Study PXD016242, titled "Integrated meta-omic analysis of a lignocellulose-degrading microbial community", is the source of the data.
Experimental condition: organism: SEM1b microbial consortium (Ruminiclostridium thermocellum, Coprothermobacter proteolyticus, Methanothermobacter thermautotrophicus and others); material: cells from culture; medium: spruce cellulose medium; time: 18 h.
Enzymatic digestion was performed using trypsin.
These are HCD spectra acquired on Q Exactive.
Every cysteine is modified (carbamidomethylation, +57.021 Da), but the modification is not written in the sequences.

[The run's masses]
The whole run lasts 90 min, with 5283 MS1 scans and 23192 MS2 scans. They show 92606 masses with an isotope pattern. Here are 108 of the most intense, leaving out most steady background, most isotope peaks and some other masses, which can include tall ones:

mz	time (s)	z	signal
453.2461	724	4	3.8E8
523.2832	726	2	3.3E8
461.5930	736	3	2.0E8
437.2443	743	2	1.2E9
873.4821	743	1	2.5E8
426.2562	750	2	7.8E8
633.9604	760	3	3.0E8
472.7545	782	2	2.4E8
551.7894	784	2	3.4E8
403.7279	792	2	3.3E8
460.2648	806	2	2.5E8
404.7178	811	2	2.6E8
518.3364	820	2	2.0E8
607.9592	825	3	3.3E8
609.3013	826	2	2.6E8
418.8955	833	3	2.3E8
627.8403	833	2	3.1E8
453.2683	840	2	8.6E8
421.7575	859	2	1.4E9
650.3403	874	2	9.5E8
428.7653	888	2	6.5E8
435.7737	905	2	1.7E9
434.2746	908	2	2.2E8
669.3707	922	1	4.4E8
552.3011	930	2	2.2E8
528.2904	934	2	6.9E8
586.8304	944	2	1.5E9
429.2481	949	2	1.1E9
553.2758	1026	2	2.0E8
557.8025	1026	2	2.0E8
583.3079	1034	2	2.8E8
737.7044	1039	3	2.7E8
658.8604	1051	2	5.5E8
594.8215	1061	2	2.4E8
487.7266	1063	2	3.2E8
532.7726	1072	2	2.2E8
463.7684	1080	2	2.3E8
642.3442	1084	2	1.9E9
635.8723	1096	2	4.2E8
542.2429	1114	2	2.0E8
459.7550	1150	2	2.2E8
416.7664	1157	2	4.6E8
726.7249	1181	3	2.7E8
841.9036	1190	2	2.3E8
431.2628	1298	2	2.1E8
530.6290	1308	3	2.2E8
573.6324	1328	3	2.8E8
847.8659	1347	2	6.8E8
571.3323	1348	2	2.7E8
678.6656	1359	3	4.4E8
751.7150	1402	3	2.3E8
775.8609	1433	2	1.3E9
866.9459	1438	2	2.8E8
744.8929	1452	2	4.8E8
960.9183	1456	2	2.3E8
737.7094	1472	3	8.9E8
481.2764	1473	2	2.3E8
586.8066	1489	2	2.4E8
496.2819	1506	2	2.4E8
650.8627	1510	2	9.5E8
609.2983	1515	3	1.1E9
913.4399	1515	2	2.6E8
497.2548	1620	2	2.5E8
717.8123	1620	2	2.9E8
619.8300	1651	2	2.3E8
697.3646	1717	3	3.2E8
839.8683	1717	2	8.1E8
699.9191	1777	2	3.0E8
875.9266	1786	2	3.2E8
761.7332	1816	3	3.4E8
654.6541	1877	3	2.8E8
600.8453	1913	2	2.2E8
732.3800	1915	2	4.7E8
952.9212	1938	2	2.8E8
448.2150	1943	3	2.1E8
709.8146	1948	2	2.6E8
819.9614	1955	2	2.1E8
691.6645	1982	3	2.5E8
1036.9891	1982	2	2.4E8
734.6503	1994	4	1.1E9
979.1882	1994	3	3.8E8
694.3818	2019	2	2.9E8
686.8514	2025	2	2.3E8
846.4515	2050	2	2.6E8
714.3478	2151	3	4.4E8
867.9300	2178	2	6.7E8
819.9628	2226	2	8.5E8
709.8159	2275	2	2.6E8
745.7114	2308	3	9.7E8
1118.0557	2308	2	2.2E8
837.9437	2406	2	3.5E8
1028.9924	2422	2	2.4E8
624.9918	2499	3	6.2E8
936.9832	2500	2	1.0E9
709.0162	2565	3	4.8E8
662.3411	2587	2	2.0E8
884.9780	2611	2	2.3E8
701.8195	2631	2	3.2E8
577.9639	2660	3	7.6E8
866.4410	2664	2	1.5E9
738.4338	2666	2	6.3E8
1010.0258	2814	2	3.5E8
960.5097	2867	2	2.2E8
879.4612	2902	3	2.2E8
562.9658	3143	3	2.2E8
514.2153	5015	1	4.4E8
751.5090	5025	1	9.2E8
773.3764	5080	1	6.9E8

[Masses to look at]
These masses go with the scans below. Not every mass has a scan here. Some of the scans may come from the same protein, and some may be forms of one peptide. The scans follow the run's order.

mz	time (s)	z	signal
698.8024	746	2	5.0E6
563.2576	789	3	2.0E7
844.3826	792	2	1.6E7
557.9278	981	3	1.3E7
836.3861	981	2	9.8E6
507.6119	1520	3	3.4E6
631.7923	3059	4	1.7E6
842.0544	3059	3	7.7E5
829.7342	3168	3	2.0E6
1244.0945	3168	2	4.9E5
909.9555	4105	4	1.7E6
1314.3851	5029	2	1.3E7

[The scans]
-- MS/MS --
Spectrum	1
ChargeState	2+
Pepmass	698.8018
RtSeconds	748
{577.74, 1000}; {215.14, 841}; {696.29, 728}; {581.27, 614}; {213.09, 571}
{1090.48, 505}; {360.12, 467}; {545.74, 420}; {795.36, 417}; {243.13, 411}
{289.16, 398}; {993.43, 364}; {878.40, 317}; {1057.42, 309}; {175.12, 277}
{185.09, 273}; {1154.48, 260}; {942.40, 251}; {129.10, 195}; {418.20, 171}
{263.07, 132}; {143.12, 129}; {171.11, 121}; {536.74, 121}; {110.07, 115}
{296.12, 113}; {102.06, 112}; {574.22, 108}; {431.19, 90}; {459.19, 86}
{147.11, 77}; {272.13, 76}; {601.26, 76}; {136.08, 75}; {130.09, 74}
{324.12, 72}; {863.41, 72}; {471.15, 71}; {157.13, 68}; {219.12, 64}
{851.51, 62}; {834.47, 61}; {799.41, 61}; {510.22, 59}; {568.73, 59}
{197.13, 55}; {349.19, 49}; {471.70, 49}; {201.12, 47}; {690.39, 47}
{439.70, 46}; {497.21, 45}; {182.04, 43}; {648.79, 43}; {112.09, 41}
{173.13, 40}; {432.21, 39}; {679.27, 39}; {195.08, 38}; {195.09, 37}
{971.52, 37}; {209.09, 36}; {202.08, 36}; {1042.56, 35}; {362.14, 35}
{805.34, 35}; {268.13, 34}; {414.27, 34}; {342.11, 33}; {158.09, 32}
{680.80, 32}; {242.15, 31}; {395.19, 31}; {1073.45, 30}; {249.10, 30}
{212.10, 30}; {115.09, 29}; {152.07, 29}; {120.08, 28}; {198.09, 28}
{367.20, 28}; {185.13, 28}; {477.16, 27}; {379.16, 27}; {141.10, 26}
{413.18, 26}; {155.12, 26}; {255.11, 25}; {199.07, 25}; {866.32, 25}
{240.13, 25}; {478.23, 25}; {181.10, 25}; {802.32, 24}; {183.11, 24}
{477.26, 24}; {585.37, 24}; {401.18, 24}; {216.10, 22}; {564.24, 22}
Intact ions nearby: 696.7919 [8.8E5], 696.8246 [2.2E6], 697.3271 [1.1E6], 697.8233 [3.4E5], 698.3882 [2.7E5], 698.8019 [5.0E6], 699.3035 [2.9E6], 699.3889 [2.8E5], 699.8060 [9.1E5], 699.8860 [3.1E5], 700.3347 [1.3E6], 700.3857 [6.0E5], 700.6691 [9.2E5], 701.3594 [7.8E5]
Identified fragments:
175.12 → y1 +R
289.16 → y2 +N
418.20 → y3 +E
581.27 → y4 +Y
696.29 → y5 +D
795.36 → y6 +V
942.40 → y7 +M[+15.9949]
471.70 → y7²⁺
1057.42 → y8 +D
1154.48 → y9 +P
577.74 → y9²⁺
243.13 → b2 +IE
158.09 → y1-NH3
272.13 → y2-NH3
401.18 → y3-NH3
564.24 → y4-NH3
679.27 → y5-NH3
878.40 → y7-CH4SO
439.70 → y7-CH4SO²⁺
993.43 → y8-CH4SO
1090.48 → y9-CH4SO
545.74 → y9-CH4SO²⁺
568.73 → y9-H2O²⁺
215.14 → a2
185.09 → int. PD-CO
213.09 → int. PD
263.07 → int. DM[+15.9949]
360.12 → int. PDM[+15.9949]
362.14 → int. DM[+15.9949]V
459.19 → int. PDM[+15.9949]V
477.16 → int. DM[+15.9949]VD
574.22 → int. PDM[+15.9949]VD
102.06 → Imm-E
112.09 → Imm-R-NH3
136.08 → Imm-Y
Proposed peptides:
- IEPDM[+15.9949]VDYENR	90%
Protein: Conserved carboxylase region (Cthe_0701, A3DDA7, Acetivibrio thermocellus)

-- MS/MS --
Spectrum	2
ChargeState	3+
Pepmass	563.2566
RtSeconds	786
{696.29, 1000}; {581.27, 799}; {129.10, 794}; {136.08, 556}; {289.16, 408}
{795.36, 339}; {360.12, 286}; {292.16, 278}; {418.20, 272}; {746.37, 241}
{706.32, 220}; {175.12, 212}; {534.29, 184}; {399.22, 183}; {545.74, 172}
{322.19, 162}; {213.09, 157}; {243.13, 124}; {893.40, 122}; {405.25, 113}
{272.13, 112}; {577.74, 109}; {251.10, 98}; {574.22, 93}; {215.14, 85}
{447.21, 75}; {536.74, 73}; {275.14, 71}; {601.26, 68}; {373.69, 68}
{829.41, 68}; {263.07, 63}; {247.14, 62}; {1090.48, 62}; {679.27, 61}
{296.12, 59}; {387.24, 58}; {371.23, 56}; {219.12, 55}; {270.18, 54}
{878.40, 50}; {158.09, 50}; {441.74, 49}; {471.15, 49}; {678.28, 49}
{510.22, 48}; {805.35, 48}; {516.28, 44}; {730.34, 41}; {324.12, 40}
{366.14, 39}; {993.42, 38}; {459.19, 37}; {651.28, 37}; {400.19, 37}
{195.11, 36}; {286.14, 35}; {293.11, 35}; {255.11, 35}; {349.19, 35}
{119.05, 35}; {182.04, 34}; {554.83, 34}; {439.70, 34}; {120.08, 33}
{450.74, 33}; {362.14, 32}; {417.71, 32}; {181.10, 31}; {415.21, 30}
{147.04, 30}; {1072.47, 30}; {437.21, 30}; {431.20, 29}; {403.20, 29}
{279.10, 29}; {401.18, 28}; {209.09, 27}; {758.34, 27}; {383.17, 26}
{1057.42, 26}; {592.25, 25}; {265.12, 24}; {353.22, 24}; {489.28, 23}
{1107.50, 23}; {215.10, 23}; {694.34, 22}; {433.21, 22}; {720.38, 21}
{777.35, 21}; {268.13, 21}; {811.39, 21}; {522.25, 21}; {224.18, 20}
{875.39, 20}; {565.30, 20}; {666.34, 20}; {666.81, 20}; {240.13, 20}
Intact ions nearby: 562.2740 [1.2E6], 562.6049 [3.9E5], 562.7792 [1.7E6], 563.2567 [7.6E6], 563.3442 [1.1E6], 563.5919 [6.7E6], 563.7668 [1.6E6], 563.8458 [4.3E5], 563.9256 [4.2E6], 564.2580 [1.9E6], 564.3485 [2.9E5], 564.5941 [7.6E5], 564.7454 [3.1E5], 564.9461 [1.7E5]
Compared with scan 1, the neutral mass is about 291.16 Da heavier. Recurring here: that scan's y1, y2, y3, y4, y5, y6, y8 and y9²⁺. Moved by the same mass: scan 1's b2 to 534.29 (b4 here).
Identified fragments:
175.12 → y1 +R
289.16 → y2 +N
418.20 → y3 +E
581.27 → y4 +Y
696.29 → y5 +D
795.36 → y6 +V
1057.42 → y8 +DM[+15.9949]
577.74 → y9²⁺ +P
292.16 → b2 +YK
405.25 → b3 +I
534.29 → b4 +E
746.37 → b6 +PD
373.69 → b6²⁺
893.40 → b7 +M[+15.9949]
447.21 → b7²⁺
1107.50 → b9 +VD
158.09 → y1-NH3
272.13 → y2-NH3
400.19 → y3-H2O
401.18 → y3-NH3
678.28 → y5-H2O
679.27 → y5-NH3
777.35 → y6-H2O
878.40 → y7-CH4SO
993.42 → y8-CH4SO
275.14 → b2-NH3
387.24 → b3-H2O
516.28 → b4-H2O
829.41 → b7-CH4SO
875.39 → b7-H2O
1090.48 → b9-NH3
545.74 → b9-NH3²⁺
213.09 → int. PD
215.10 → int. VD
215.14 → int. IE-CO
243.13 → int. IE
251.10 → int. DY-CO
263.07 → int. DM[+15.9949]
265.12 → int. YE-CO
279.10 → int. DY
293.11 → int. YE
353.22 → int. KIE-H2O
360.12 → int. PDM[+15.9949]
362.14 → int. DM[+15.9949]V
371.23 → int. KIE
459.19 → int. PDM[+15.9949]V
574.22 → int. PDM[+15.9949]VD
136.08 → Imm-Y
Proposed peptides:
- YKIEPDM[+15.9949]VDYENR	99%
Protein: Conserved carboxylase region (Cthe_0701, A3DDA7, Acetivibrio thermocellus)

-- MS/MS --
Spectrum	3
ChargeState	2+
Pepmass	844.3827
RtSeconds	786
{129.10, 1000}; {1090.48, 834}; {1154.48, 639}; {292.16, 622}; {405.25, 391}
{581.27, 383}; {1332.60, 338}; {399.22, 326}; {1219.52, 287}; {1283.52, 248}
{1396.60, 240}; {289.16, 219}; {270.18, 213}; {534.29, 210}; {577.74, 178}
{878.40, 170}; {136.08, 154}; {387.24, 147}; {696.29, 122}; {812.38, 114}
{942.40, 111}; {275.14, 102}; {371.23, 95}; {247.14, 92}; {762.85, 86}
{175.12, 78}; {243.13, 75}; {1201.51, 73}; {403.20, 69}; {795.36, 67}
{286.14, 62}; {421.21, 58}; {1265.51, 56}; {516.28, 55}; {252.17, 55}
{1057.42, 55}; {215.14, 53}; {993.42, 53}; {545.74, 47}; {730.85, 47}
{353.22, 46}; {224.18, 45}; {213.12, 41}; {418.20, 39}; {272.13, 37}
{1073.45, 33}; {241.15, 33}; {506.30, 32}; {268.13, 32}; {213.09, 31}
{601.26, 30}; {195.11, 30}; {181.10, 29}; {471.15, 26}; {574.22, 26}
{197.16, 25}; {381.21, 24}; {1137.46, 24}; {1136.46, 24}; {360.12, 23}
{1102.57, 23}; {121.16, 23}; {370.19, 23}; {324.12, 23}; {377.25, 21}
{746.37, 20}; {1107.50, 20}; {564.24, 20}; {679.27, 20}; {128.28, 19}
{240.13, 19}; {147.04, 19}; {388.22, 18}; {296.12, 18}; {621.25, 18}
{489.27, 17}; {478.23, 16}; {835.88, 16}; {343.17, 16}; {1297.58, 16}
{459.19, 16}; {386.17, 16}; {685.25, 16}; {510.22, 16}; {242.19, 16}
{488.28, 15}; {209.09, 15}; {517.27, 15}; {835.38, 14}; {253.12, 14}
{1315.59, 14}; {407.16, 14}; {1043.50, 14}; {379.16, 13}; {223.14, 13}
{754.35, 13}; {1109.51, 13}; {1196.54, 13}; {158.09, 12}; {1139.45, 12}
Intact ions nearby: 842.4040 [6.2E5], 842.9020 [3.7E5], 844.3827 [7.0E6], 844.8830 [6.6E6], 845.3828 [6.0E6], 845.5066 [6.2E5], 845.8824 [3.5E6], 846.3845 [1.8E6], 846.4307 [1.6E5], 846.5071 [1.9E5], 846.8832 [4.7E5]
The same neutral mass as scan 2, at another charge and at about the same time. The peaks in common include scan 2's y1, y2, y3, y4, y5, y6, y8 and y9²⁺.
Identified fragments:
175.12 → y1 +R
289.16 → y2 +N
418.20 → y3 +E
581.27 → y4 +Y
696.29 → y5 +D
795.36 → y6 +V
942.40 → y7 +M[+15.9949]
1057.42 → y8 +D
1154.48 → y9 +P
577.74 → y9²⁺
1283.52 → y10 +E
1396.60 → y11 +I
762.85 → y12²⁺ +K
292.16 → b2 +YK
405.25 → b3 +I
534.29 → b4 +E
746.37 → b6 +PD
1107.50 → b9 +M[+15.9949]VD
158.09 → y1-NH3
272.13 → y2-NH3
564.24 → y4-NH3
679.27 → y5-NH3
878.40 → y7-CH4SO
993.42 → y8-CH4SO
1136.46 → y9-H2O
1137.46 → y9-NH3
1219.52 → y10-CH4SO
1265.51 → y10-H2O
1332.60 → y11-CH4SO
730.85 → y12-CH4SO²⁺
275.14 → b2-NH3
387.24 → b3-H2O
388.22 → b3-NH3
516.28 → b4-H2O
517.27 → b4-NH3
1043.50 → b9-CH4SO
1090.48 → b9-NH3
545.74 → b9-NH3²⁺
377.25 → a3
506.30 → a4
812.38 → prec-CH4SO²⁺
835.38 → prec-H2O²⁺
835.88 → prec-NH3²⁺
213.09 → int. PD
215.14 → int. IE-CO
242.19 → int. KI
243.13 → int. IE
353.22 → int. KIE-H2O
360.12 → int. PDM[+15.9949]
371.23 → int. KIE
407.16 → int. YEN
459.19 → int. PDM[+15.9949]V
574.22 → int. PDM[+15.9949]VD
136.08 → Imm-Y
Proposed peptides:
- YKIEPDM[+15.9949]VDYENR	99%
Protein: Conserved carboxylase region (Cthe_0701, A3DDA7, Acetivibrio thermocellus)

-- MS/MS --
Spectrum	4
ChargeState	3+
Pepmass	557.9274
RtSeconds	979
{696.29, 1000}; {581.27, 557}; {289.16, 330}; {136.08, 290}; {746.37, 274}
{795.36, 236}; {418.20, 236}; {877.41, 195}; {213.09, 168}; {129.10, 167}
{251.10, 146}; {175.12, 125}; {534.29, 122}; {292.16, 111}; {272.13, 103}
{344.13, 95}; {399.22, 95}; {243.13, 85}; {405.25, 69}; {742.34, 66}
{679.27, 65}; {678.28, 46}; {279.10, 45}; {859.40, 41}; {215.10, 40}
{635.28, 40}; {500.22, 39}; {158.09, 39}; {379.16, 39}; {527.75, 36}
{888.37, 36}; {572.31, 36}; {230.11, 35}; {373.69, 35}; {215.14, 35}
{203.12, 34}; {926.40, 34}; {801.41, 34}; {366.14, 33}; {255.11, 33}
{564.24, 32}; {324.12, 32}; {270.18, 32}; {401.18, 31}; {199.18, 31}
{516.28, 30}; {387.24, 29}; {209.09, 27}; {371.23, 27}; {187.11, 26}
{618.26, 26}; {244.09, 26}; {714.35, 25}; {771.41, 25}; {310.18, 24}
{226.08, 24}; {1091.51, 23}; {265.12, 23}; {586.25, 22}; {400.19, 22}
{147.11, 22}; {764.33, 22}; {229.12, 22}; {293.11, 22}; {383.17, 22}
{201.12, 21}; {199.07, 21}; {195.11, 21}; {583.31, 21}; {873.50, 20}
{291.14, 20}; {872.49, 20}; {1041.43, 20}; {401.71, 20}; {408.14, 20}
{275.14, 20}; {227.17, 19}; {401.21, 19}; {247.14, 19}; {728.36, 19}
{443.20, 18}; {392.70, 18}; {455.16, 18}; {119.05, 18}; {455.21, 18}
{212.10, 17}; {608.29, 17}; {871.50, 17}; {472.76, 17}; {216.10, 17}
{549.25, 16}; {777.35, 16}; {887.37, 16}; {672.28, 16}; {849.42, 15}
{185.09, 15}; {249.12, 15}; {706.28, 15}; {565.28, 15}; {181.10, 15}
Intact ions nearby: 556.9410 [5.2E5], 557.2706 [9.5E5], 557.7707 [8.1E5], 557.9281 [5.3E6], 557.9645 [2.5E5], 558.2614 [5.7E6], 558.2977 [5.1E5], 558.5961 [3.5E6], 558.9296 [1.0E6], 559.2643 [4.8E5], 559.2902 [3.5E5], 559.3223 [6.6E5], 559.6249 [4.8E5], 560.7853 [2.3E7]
Against scan 2, the neutral mass is about 15.99 Da lighter. Recurring here: that scan's b6, b6²⁺, y1, y2, y3, y4, y5 and y6. Shifted by that mass: that scan's b7 to 877.41, b9 to 1091.51, y8 to 1041.43.
Identified fragments:
175.12 → y1 +R
289.16 → y2 +N
418.20 → y3 +E
581.27 → y4 +Y
291.14 → y4²⁺
696.29 → y5 +D
795.36 → y6 +V
926.40 → y7 +M
1041.43 → y8 +D
292.16 → b2 +YK
405.25 → b3 +I
534.29 → b4 +E
746.37 → b6 +PD
373.69 → b6²⁺
877.41 → b7 +M
1091.51 → b9 +VD
158.09 → y1-NH3
272.13 → y2-NH3
400.19 → y3-H2O
401.18 → y3-NH3
564.24 → y4-NH3
678.28 → y5-H2O
679.27 → y5-NH3
777.35 → y6-H2O
275.14 → b2-NH3
387.24 → b3-H2O
516.28 → b4-H2O
728.36 → b6-H2O
859.40 → b7-H2O
849.42 → a7
185.09 → int. PD-CO
187.11 → int. VD-CO
213.09 → int. PD
215.10 → int. VD
215.14 → int. IE-CO
216.10 → int. EN-CO
226.08 → int. EN-H2O
243.13 → int. IE
244.09 → int. EN
251.10 → int. DY-CO
265.12 → int. YE-CO
279.10 → int. DY
293.11 → int. YE
344.13 → int. PDM
371.23 → int. KIE
408.14 → int. DYE
443.20 → int. PDMV
455.21 → int. IEPD
136.08 → Imm-Y
Proposed peptides:
- YKIEPDMVDYENR	95%
Protein: Conserved carboxylase region (Cthe_0701, A3DDA7, Acetivibrio thermocellus)

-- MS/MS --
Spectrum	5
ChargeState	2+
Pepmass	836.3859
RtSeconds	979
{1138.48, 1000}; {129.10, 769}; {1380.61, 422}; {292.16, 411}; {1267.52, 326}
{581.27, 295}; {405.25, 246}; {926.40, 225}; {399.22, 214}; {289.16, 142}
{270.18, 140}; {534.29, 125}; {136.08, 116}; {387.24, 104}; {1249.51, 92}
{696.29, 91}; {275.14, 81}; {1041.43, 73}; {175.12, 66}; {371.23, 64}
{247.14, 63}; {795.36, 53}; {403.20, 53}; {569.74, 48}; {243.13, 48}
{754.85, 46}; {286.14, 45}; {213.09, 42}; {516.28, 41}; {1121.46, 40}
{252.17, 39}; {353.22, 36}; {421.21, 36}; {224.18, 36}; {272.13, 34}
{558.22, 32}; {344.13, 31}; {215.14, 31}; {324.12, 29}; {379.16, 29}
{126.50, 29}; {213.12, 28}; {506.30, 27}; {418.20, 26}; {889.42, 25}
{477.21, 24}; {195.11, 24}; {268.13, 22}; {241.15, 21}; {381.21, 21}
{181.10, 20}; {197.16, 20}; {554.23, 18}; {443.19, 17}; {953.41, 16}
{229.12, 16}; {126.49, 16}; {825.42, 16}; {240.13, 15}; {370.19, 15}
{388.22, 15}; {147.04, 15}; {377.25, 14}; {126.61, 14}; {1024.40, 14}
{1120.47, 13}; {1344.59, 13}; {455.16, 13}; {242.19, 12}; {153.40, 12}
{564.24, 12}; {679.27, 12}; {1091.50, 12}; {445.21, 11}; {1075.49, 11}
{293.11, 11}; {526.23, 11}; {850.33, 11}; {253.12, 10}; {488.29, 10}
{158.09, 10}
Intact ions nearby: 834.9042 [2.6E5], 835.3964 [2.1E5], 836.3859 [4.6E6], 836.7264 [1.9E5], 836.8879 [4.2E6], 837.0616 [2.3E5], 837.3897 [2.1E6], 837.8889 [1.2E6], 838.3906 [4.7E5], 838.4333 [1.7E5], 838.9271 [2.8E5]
The same neutral mass as scan 4, in a different charge state and at about the same time. Shared peaks include that scan's y1, y2, y3, y4, y5, y6, y7 and y8.
Identified fragments:
175.12 → y1 +R
289.16 → y2 +N
418.20 → y3 +E
581.27 → y4 +Y
696.29 → y5 +D
795.36 → y6 +V
926.40 → y7 +M
1041.43 → y8 +D
1138.48 → y9 +P
569.74 → y9²⁺
1267.52 → y10 +E
1380.61 → y11 +I
754.85 → y12²⁺ +K
292.16 → b2 +YK
405.25 → b3 +I
534.29 → b4 +E
1091.50 → b9
158.09 → y1-NH3
272.13 → y2-NH3
564.24 → y4-NH3
679.27 → y5-NH3
1024.40 → y8-NH3
1120.47 → y9-H2O
1121.46 → y9-NH3
1249.51 → y10-H2O
275.14 → b2-NH3
387.24 → b3-H2O
388.22 → b3-NH3
516.28 → b4-H2O
377.25 → a3
506.30 → a4
213.09 → int. PD
215.14 → int. IE-CO
242.19 → int. KI
243.13 → int. IE
293.11 → int. YE
344.13 → int. PDM
353.22 → int. KIE-H2O
371.23 → int. KIE
443.19 → int. PDMV
558.22 → int. PDMVD
136.08 → Imm-Y
Proposed peptides:
- YKIEPDMVDYENR	99%
Protein: Conserved carboxylase region (Cthe_0701, A3DDA7, Acetivibrio thermocellus)

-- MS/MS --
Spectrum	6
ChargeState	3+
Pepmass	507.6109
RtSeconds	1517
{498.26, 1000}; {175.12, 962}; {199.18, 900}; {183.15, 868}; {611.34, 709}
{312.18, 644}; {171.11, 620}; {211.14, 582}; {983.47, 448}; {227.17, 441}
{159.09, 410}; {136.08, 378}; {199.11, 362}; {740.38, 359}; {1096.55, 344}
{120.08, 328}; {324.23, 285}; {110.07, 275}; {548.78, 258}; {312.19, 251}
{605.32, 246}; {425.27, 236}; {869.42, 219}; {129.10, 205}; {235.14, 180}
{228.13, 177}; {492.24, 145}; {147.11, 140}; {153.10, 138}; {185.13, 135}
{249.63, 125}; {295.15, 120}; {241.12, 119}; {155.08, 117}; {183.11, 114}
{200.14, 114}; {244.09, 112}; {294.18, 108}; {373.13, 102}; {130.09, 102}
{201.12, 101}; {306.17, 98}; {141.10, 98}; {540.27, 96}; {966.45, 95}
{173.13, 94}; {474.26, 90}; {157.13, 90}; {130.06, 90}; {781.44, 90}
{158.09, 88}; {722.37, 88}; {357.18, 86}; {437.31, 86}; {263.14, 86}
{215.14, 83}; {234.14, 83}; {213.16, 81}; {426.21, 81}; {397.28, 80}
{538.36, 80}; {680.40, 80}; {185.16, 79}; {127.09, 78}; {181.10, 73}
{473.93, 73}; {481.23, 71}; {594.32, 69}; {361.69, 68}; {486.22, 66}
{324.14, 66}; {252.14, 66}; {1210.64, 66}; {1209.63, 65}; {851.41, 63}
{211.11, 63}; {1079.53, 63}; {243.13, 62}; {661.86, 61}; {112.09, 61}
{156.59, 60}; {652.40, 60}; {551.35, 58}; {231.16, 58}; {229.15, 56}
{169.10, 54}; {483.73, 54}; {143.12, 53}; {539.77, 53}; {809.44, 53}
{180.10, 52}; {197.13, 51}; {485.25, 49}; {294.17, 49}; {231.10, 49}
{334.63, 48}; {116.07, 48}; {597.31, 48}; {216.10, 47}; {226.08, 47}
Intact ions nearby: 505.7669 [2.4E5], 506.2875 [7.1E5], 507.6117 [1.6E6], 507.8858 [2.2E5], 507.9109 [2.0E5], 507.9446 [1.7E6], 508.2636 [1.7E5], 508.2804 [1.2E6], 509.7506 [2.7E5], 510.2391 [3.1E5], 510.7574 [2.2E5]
Identified fragments:
175.12 → y1 +R
312.18 → y2 +H
156.59 → y2²⁺
498.26 → y3 +W
249.63 → y3²⁺
611.34 → y4 +L
306.17 → y4²⁺
740.38 → y5 +E
869.42 → y6 +E
983.47 → y7 +N
492.24 → y7²⁺
1096.55 → y8 +L
548.78 → y8²⁺
605.32 → y9²⁺ +I
661.86 → y10²⁺ +I
473.93 → y11³⁺ +P
199.11 → b2 +TP
312.19 → b3 +I
425.27 → b4 +I
538.36 → b5 +L
652.40 → b6 +N
781.44 → b7 +E
158.09 → y1-NH3
294.17 → y2-H2O
295.15 → y2-NH3
481.23 → y3-NH3
241.12 → y3-NH3²⁺
594.32 → y4-NH3
722.37 → y5-H2O
361.69 → y5-H2O²⁺
851.41 → y6-H2O
426.21 → y6-H2O²⁺
966.45 → y7-NH3
483.73 → y7-NH3²⁺
1079.53 → y8-NH3
539.77 → y8-H2O²⁺
540.27 → y8-NH3²⁺
181.10 → b2-H2O
294.18 → b3-H2O
171.11 → a2
397.28 → a4
183.15 → int. PI-CO
199.18 → int. II-CO
200.14 → int. LN-CO
211.14 → int. PI
215.14 → int. EL-CO
216.10 → int. NE-CO
226.08 → int. NE-H2O
227.17 → int. II
228.13 → int. LN
243.13 → int. EL
244.09 → int. NE
324.14 → int. WH
324.23 → int. PII
357.18 → int. LNE
373.13 → int. NEE
437.31 → int. PIIL
486.22 → int. LNEE
551.35 → int. PIILN
680.40 → int. PIILNE
110.07 → Imm-H
112.09 → Imm-R-NH3
159.09 → Imm-W
474.26 → y11³⁺+i
Proposed peptides:
- TPIILNEELWHR	99%
Protein: Threonine--tRNA ligase (thrS, A3DET1, Acetivibrio thermocellus)

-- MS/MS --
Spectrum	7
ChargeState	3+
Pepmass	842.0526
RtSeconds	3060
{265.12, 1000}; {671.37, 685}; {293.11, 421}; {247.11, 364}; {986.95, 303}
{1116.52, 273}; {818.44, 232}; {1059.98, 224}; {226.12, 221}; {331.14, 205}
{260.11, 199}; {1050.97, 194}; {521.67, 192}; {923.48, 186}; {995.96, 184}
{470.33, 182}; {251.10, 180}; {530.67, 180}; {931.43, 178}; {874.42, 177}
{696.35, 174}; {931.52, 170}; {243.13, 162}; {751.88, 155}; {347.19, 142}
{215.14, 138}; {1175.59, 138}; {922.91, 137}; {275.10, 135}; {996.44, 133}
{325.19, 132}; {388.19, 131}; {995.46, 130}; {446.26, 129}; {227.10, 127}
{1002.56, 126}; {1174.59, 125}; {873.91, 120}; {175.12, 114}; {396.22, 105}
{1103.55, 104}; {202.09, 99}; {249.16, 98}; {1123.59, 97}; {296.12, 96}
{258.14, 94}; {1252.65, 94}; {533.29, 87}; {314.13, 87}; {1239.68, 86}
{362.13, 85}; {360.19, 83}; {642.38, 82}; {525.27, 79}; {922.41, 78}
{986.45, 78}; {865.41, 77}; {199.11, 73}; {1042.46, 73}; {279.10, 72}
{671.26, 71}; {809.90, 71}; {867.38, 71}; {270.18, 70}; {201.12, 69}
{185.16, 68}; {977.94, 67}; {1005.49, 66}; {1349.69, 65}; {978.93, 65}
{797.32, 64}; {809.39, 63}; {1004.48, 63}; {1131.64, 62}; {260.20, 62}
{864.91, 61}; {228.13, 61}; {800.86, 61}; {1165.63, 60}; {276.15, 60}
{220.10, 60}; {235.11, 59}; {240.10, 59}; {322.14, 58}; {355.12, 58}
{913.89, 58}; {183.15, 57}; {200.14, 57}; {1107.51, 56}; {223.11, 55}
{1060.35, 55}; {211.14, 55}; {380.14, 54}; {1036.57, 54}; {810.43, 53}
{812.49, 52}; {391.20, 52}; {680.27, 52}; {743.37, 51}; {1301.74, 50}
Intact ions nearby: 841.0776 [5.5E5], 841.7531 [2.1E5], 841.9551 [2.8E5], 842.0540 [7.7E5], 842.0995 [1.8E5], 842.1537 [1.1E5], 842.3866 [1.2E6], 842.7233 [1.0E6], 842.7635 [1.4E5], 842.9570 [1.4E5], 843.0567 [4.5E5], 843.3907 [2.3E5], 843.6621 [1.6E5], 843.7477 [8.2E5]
Identified fragments:
276.15 → y2 +EK
347.19 → y3 +A
446.26 → y4 +V
671.37 → y6 +PQ
818.44 → y7 +F
931.52 → y8 +L
1002.56 → y9 +A
1165.63 → y10 +Y
1252.65 → y11 +S
809.39 → y14²⁺ +D[+37.9469]VL
873.91 → y15²⁺ +E
931.43 → y16²⁺ +D
995.46 → y17²⁺ +Q
1059.98 → y18²⁺ +E
1116.52 → y19²⁺ +L
293.11 → b2 +EY
1060.35 → b8
258.14 → y2-H2O
864.91 → y15-H2O²⁺
922.91 → y16-NH3²⁺
986.45 → y17-H2O²⁺
986.95 → y17-NH3²⁺
1050.97 → y18-H2O²⁺
1107.51 → y19-H2O²⁺
275.10 → b2-H2O
388.19 → b3-H2O
265.12 → a2
200.14 → int. QV-CO
201.12 → int. LS
215.14 → int. LE-CO
223.11 → int. SY-CO
226.12 → int. PQ
228.13 → int. QV
235.11 → int. YA
243.13 → int. LE
251.10 → int. SY
322.14 → int. SYA
325.19 → int. PQV
396.22 → int. PQVA
525.27 → int. PQVAE
809.90 → y14²⁺+i
865.41 → y15-H2O²⁺+i
874.42 → y15²⁺+i
995.96 → y17²⁺+i
Proposed peptides:
- EYLEQDEDVLSYALFPQVAEK with a calcium ion in place of two protons (+37.947 Da); the site is not settled	90%
Protein: Conserved carboxylase region (Cthe_0701, A3DDA7, Acetivibrio thermocellus)

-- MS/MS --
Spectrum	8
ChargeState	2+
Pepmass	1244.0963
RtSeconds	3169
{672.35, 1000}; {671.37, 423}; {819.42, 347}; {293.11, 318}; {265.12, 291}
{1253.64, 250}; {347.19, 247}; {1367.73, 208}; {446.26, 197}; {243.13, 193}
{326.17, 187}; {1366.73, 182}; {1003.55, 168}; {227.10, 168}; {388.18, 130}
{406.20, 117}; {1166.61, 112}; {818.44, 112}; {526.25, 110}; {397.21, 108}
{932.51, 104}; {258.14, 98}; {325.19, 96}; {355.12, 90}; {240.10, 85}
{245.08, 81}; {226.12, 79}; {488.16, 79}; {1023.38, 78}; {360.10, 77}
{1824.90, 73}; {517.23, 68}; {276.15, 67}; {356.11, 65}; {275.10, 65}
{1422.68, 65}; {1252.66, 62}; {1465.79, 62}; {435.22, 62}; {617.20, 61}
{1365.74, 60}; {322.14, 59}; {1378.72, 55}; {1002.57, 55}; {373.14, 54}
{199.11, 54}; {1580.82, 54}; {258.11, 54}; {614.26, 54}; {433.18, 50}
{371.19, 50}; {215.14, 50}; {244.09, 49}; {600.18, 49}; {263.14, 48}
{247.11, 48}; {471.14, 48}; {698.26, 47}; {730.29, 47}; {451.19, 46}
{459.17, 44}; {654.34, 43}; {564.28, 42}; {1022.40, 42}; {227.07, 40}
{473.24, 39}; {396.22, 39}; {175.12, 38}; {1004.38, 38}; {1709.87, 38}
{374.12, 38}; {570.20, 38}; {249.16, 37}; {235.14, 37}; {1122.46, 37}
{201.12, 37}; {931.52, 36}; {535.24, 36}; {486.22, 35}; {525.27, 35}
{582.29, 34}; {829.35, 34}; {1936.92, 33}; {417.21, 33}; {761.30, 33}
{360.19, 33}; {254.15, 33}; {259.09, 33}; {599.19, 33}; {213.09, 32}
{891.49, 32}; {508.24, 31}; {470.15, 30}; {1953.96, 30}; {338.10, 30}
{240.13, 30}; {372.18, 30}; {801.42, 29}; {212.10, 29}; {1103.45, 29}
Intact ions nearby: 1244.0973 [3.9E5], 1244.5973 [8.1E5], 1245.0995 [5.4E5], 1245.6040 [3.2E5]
Against scan 7, the neutral mass is about 36.96 Da lighter. Recurring here: that scan's b2, y2, y3 and y4.
Identified fragments:
276.15 → y2 +EK
347.19 → y3 +A
446.26 → y4 +V
672.35 → y6 +PQ[+0.9840]
819.42 → y7 +F
932.51 → y8 +L
1003.55 → y9 +A
1166.61 → y10 +Y
1253.64 → y11 +S
1366.73 → y12 +L
1465.79 → y13 +V
1580.82 → y14 +D
1709.87 → y15 +E
1824.90 → y16 +D
293.11 → b2 +EY
406.20 → b3 +L
535.24 → b4 +E
1022.40 → b8
258.14 → y2-H2O
654.34 → y6-H2O
801.42 → y7-H2O
275.10 → b2-H2O
388.18 → b3-H2O
517.23 → b4-H2O
761.30 → b6-NH3
1004.38 → b8-H2O
1103.45 → b9-H2O
265.12 → a2
199.11 → int. PQ[+0.9840]-CO
201.12 → int. LS
215.14 → int. LE-CO
227.07 → int. DE-H2O
227.10 → int. PQ[+0.9840]
240.10 → int. EQ-H2O
243.13 → int. LE
244.09 → int. QD
245.08 → int. DE
258.11 → int. EQ
322.14 → int. SYA
326.17 → int. PQ[+0.9840]V
355.12 → int. EQD-H2O
360.10 → int. DED
371.19 → int. LEQ
373.14 → int. EQD
397.21 → int. PQ[+0.9840]VA
435.22 → int. LSYA
459.17 → int. DEDV
473.24 → int. FPQ[+0.9840]V
486.22 → int. LEQD
488.16 → int. QDED
526.25 → int. PQ[+0.9840]VAE
1367.73 → y12+i
Proposed peptides:
- EYLEQDEDVLSYALFPQ[+0.9840]VAEK	95%
Protein: Conserved carboxylase region (Cthe_0701, A3DDA7, Acetivibrio thermocellus)

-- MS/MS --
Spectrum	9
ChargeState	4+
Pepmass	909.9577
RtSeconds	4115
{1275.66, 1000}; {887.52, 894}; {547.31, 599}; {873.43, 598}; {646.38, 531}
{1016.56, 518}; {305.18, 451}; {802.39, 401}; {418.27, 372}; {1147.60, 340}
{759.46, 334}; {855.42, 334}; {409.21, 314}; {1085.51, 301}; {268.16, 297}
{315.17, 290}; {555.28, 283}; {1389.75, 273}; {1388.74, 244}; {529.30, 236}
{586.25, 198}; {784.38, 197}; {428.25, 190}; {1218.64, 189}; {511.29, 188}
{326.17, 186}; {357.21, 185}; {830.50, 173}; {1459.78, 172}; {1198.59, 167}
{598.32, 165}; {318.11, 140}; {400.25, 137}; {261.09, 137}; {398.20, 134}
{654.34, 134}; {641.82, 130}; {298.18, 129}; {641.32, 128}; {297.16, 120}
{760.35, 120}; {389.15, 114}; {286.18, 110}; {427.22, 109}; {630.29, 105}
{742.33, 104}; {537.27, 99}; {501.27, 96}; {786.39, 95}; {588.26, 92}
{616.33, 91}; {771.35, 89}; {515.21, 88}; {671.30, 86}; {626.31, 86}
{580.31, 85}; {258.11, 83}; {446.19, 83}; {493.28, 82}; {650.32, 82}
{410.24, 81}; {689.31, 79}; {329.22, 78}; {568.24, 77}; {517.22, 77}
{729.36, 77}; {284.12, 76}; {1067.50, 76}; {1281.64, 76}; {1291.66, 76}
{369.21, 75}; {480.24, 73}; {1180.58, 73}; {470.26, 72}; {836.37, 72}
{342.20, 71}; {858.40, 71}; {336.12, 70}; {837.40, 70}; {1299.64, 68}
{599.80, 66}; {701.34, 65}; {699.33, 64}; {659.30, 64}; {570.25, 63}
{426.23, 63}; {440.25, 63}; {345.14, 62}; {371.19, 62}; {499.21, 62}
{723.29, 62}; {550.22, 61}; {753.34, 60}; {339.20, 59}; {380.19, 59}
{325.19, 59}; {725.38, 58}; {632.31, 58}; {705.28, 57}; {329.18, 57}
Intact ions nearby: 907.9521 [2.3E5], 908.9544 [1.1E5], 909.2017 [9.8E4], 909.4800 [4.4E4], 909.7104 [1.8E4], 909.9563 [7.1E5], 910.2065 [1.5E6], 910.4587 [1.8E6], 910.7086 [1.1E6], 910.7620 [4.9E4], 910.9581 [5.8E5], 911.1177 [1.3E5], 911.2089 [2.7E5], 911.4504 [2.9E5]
Identified fragments: nothing assigned
Proposed peptides: none found

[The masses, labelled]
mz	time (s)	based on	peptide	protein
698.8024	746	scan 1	IEPDM[+15.9949]VDYENR	Conserved carboxylase region (A3DDA7)
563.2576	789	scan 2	YKIEPDM[+15.9949]VDYENR	Conserved carboxylase region (A3DDA7)
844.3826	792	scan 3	YKIEPDM[+15.9949]VDYENR	Conserved carboxylase region (A3DDA7)
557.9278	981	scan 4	YKIEPDMVDYENR	Conserved carboxylase region (A3DDA7)
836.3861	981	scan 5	YKIEPDMVDYENR	Conserved carboxylase region (A3DDA7)
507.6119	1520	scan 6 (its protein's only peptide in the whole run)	TPIILNEELWHR	thrS (rests on one peptide)
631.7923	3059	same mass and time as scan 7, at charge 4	EYLEQDEDVLSYALFPQVAEK with a calcium ion in place of two protons (+37.947 Da) (unlocalised)	Conserved carboxylase region (A3DDA7)
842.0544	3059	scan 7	EYLEQDEDVLSYALFPQVAEK + a calcium ion in place of two protons (+37.947 Da) (site open)	Conserved carboxylase region (A3DDA7)
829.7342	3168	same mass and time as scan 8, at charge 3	EYLEQDEDVLSYALFPQ[+0.9840]VAEK	Conserved carboxylase region (A3DDA7)
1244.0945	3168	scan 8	EYLEQDEDVLSYALFPQ[+0.9840]VAEK	Conserved carboxylase region (A3DDA7)
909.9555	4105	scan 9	no label	-
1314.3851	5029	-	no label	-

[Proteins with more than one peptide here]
- Scans 1, 2, 3, 4, 5, 7 and 8: 3 peptides of Conserved carboxylase region (Cthe_0701, A3DDA7, Acetivibrio thermocellus). These scans cover residues 419-439 and 449-461 of its 465 residues.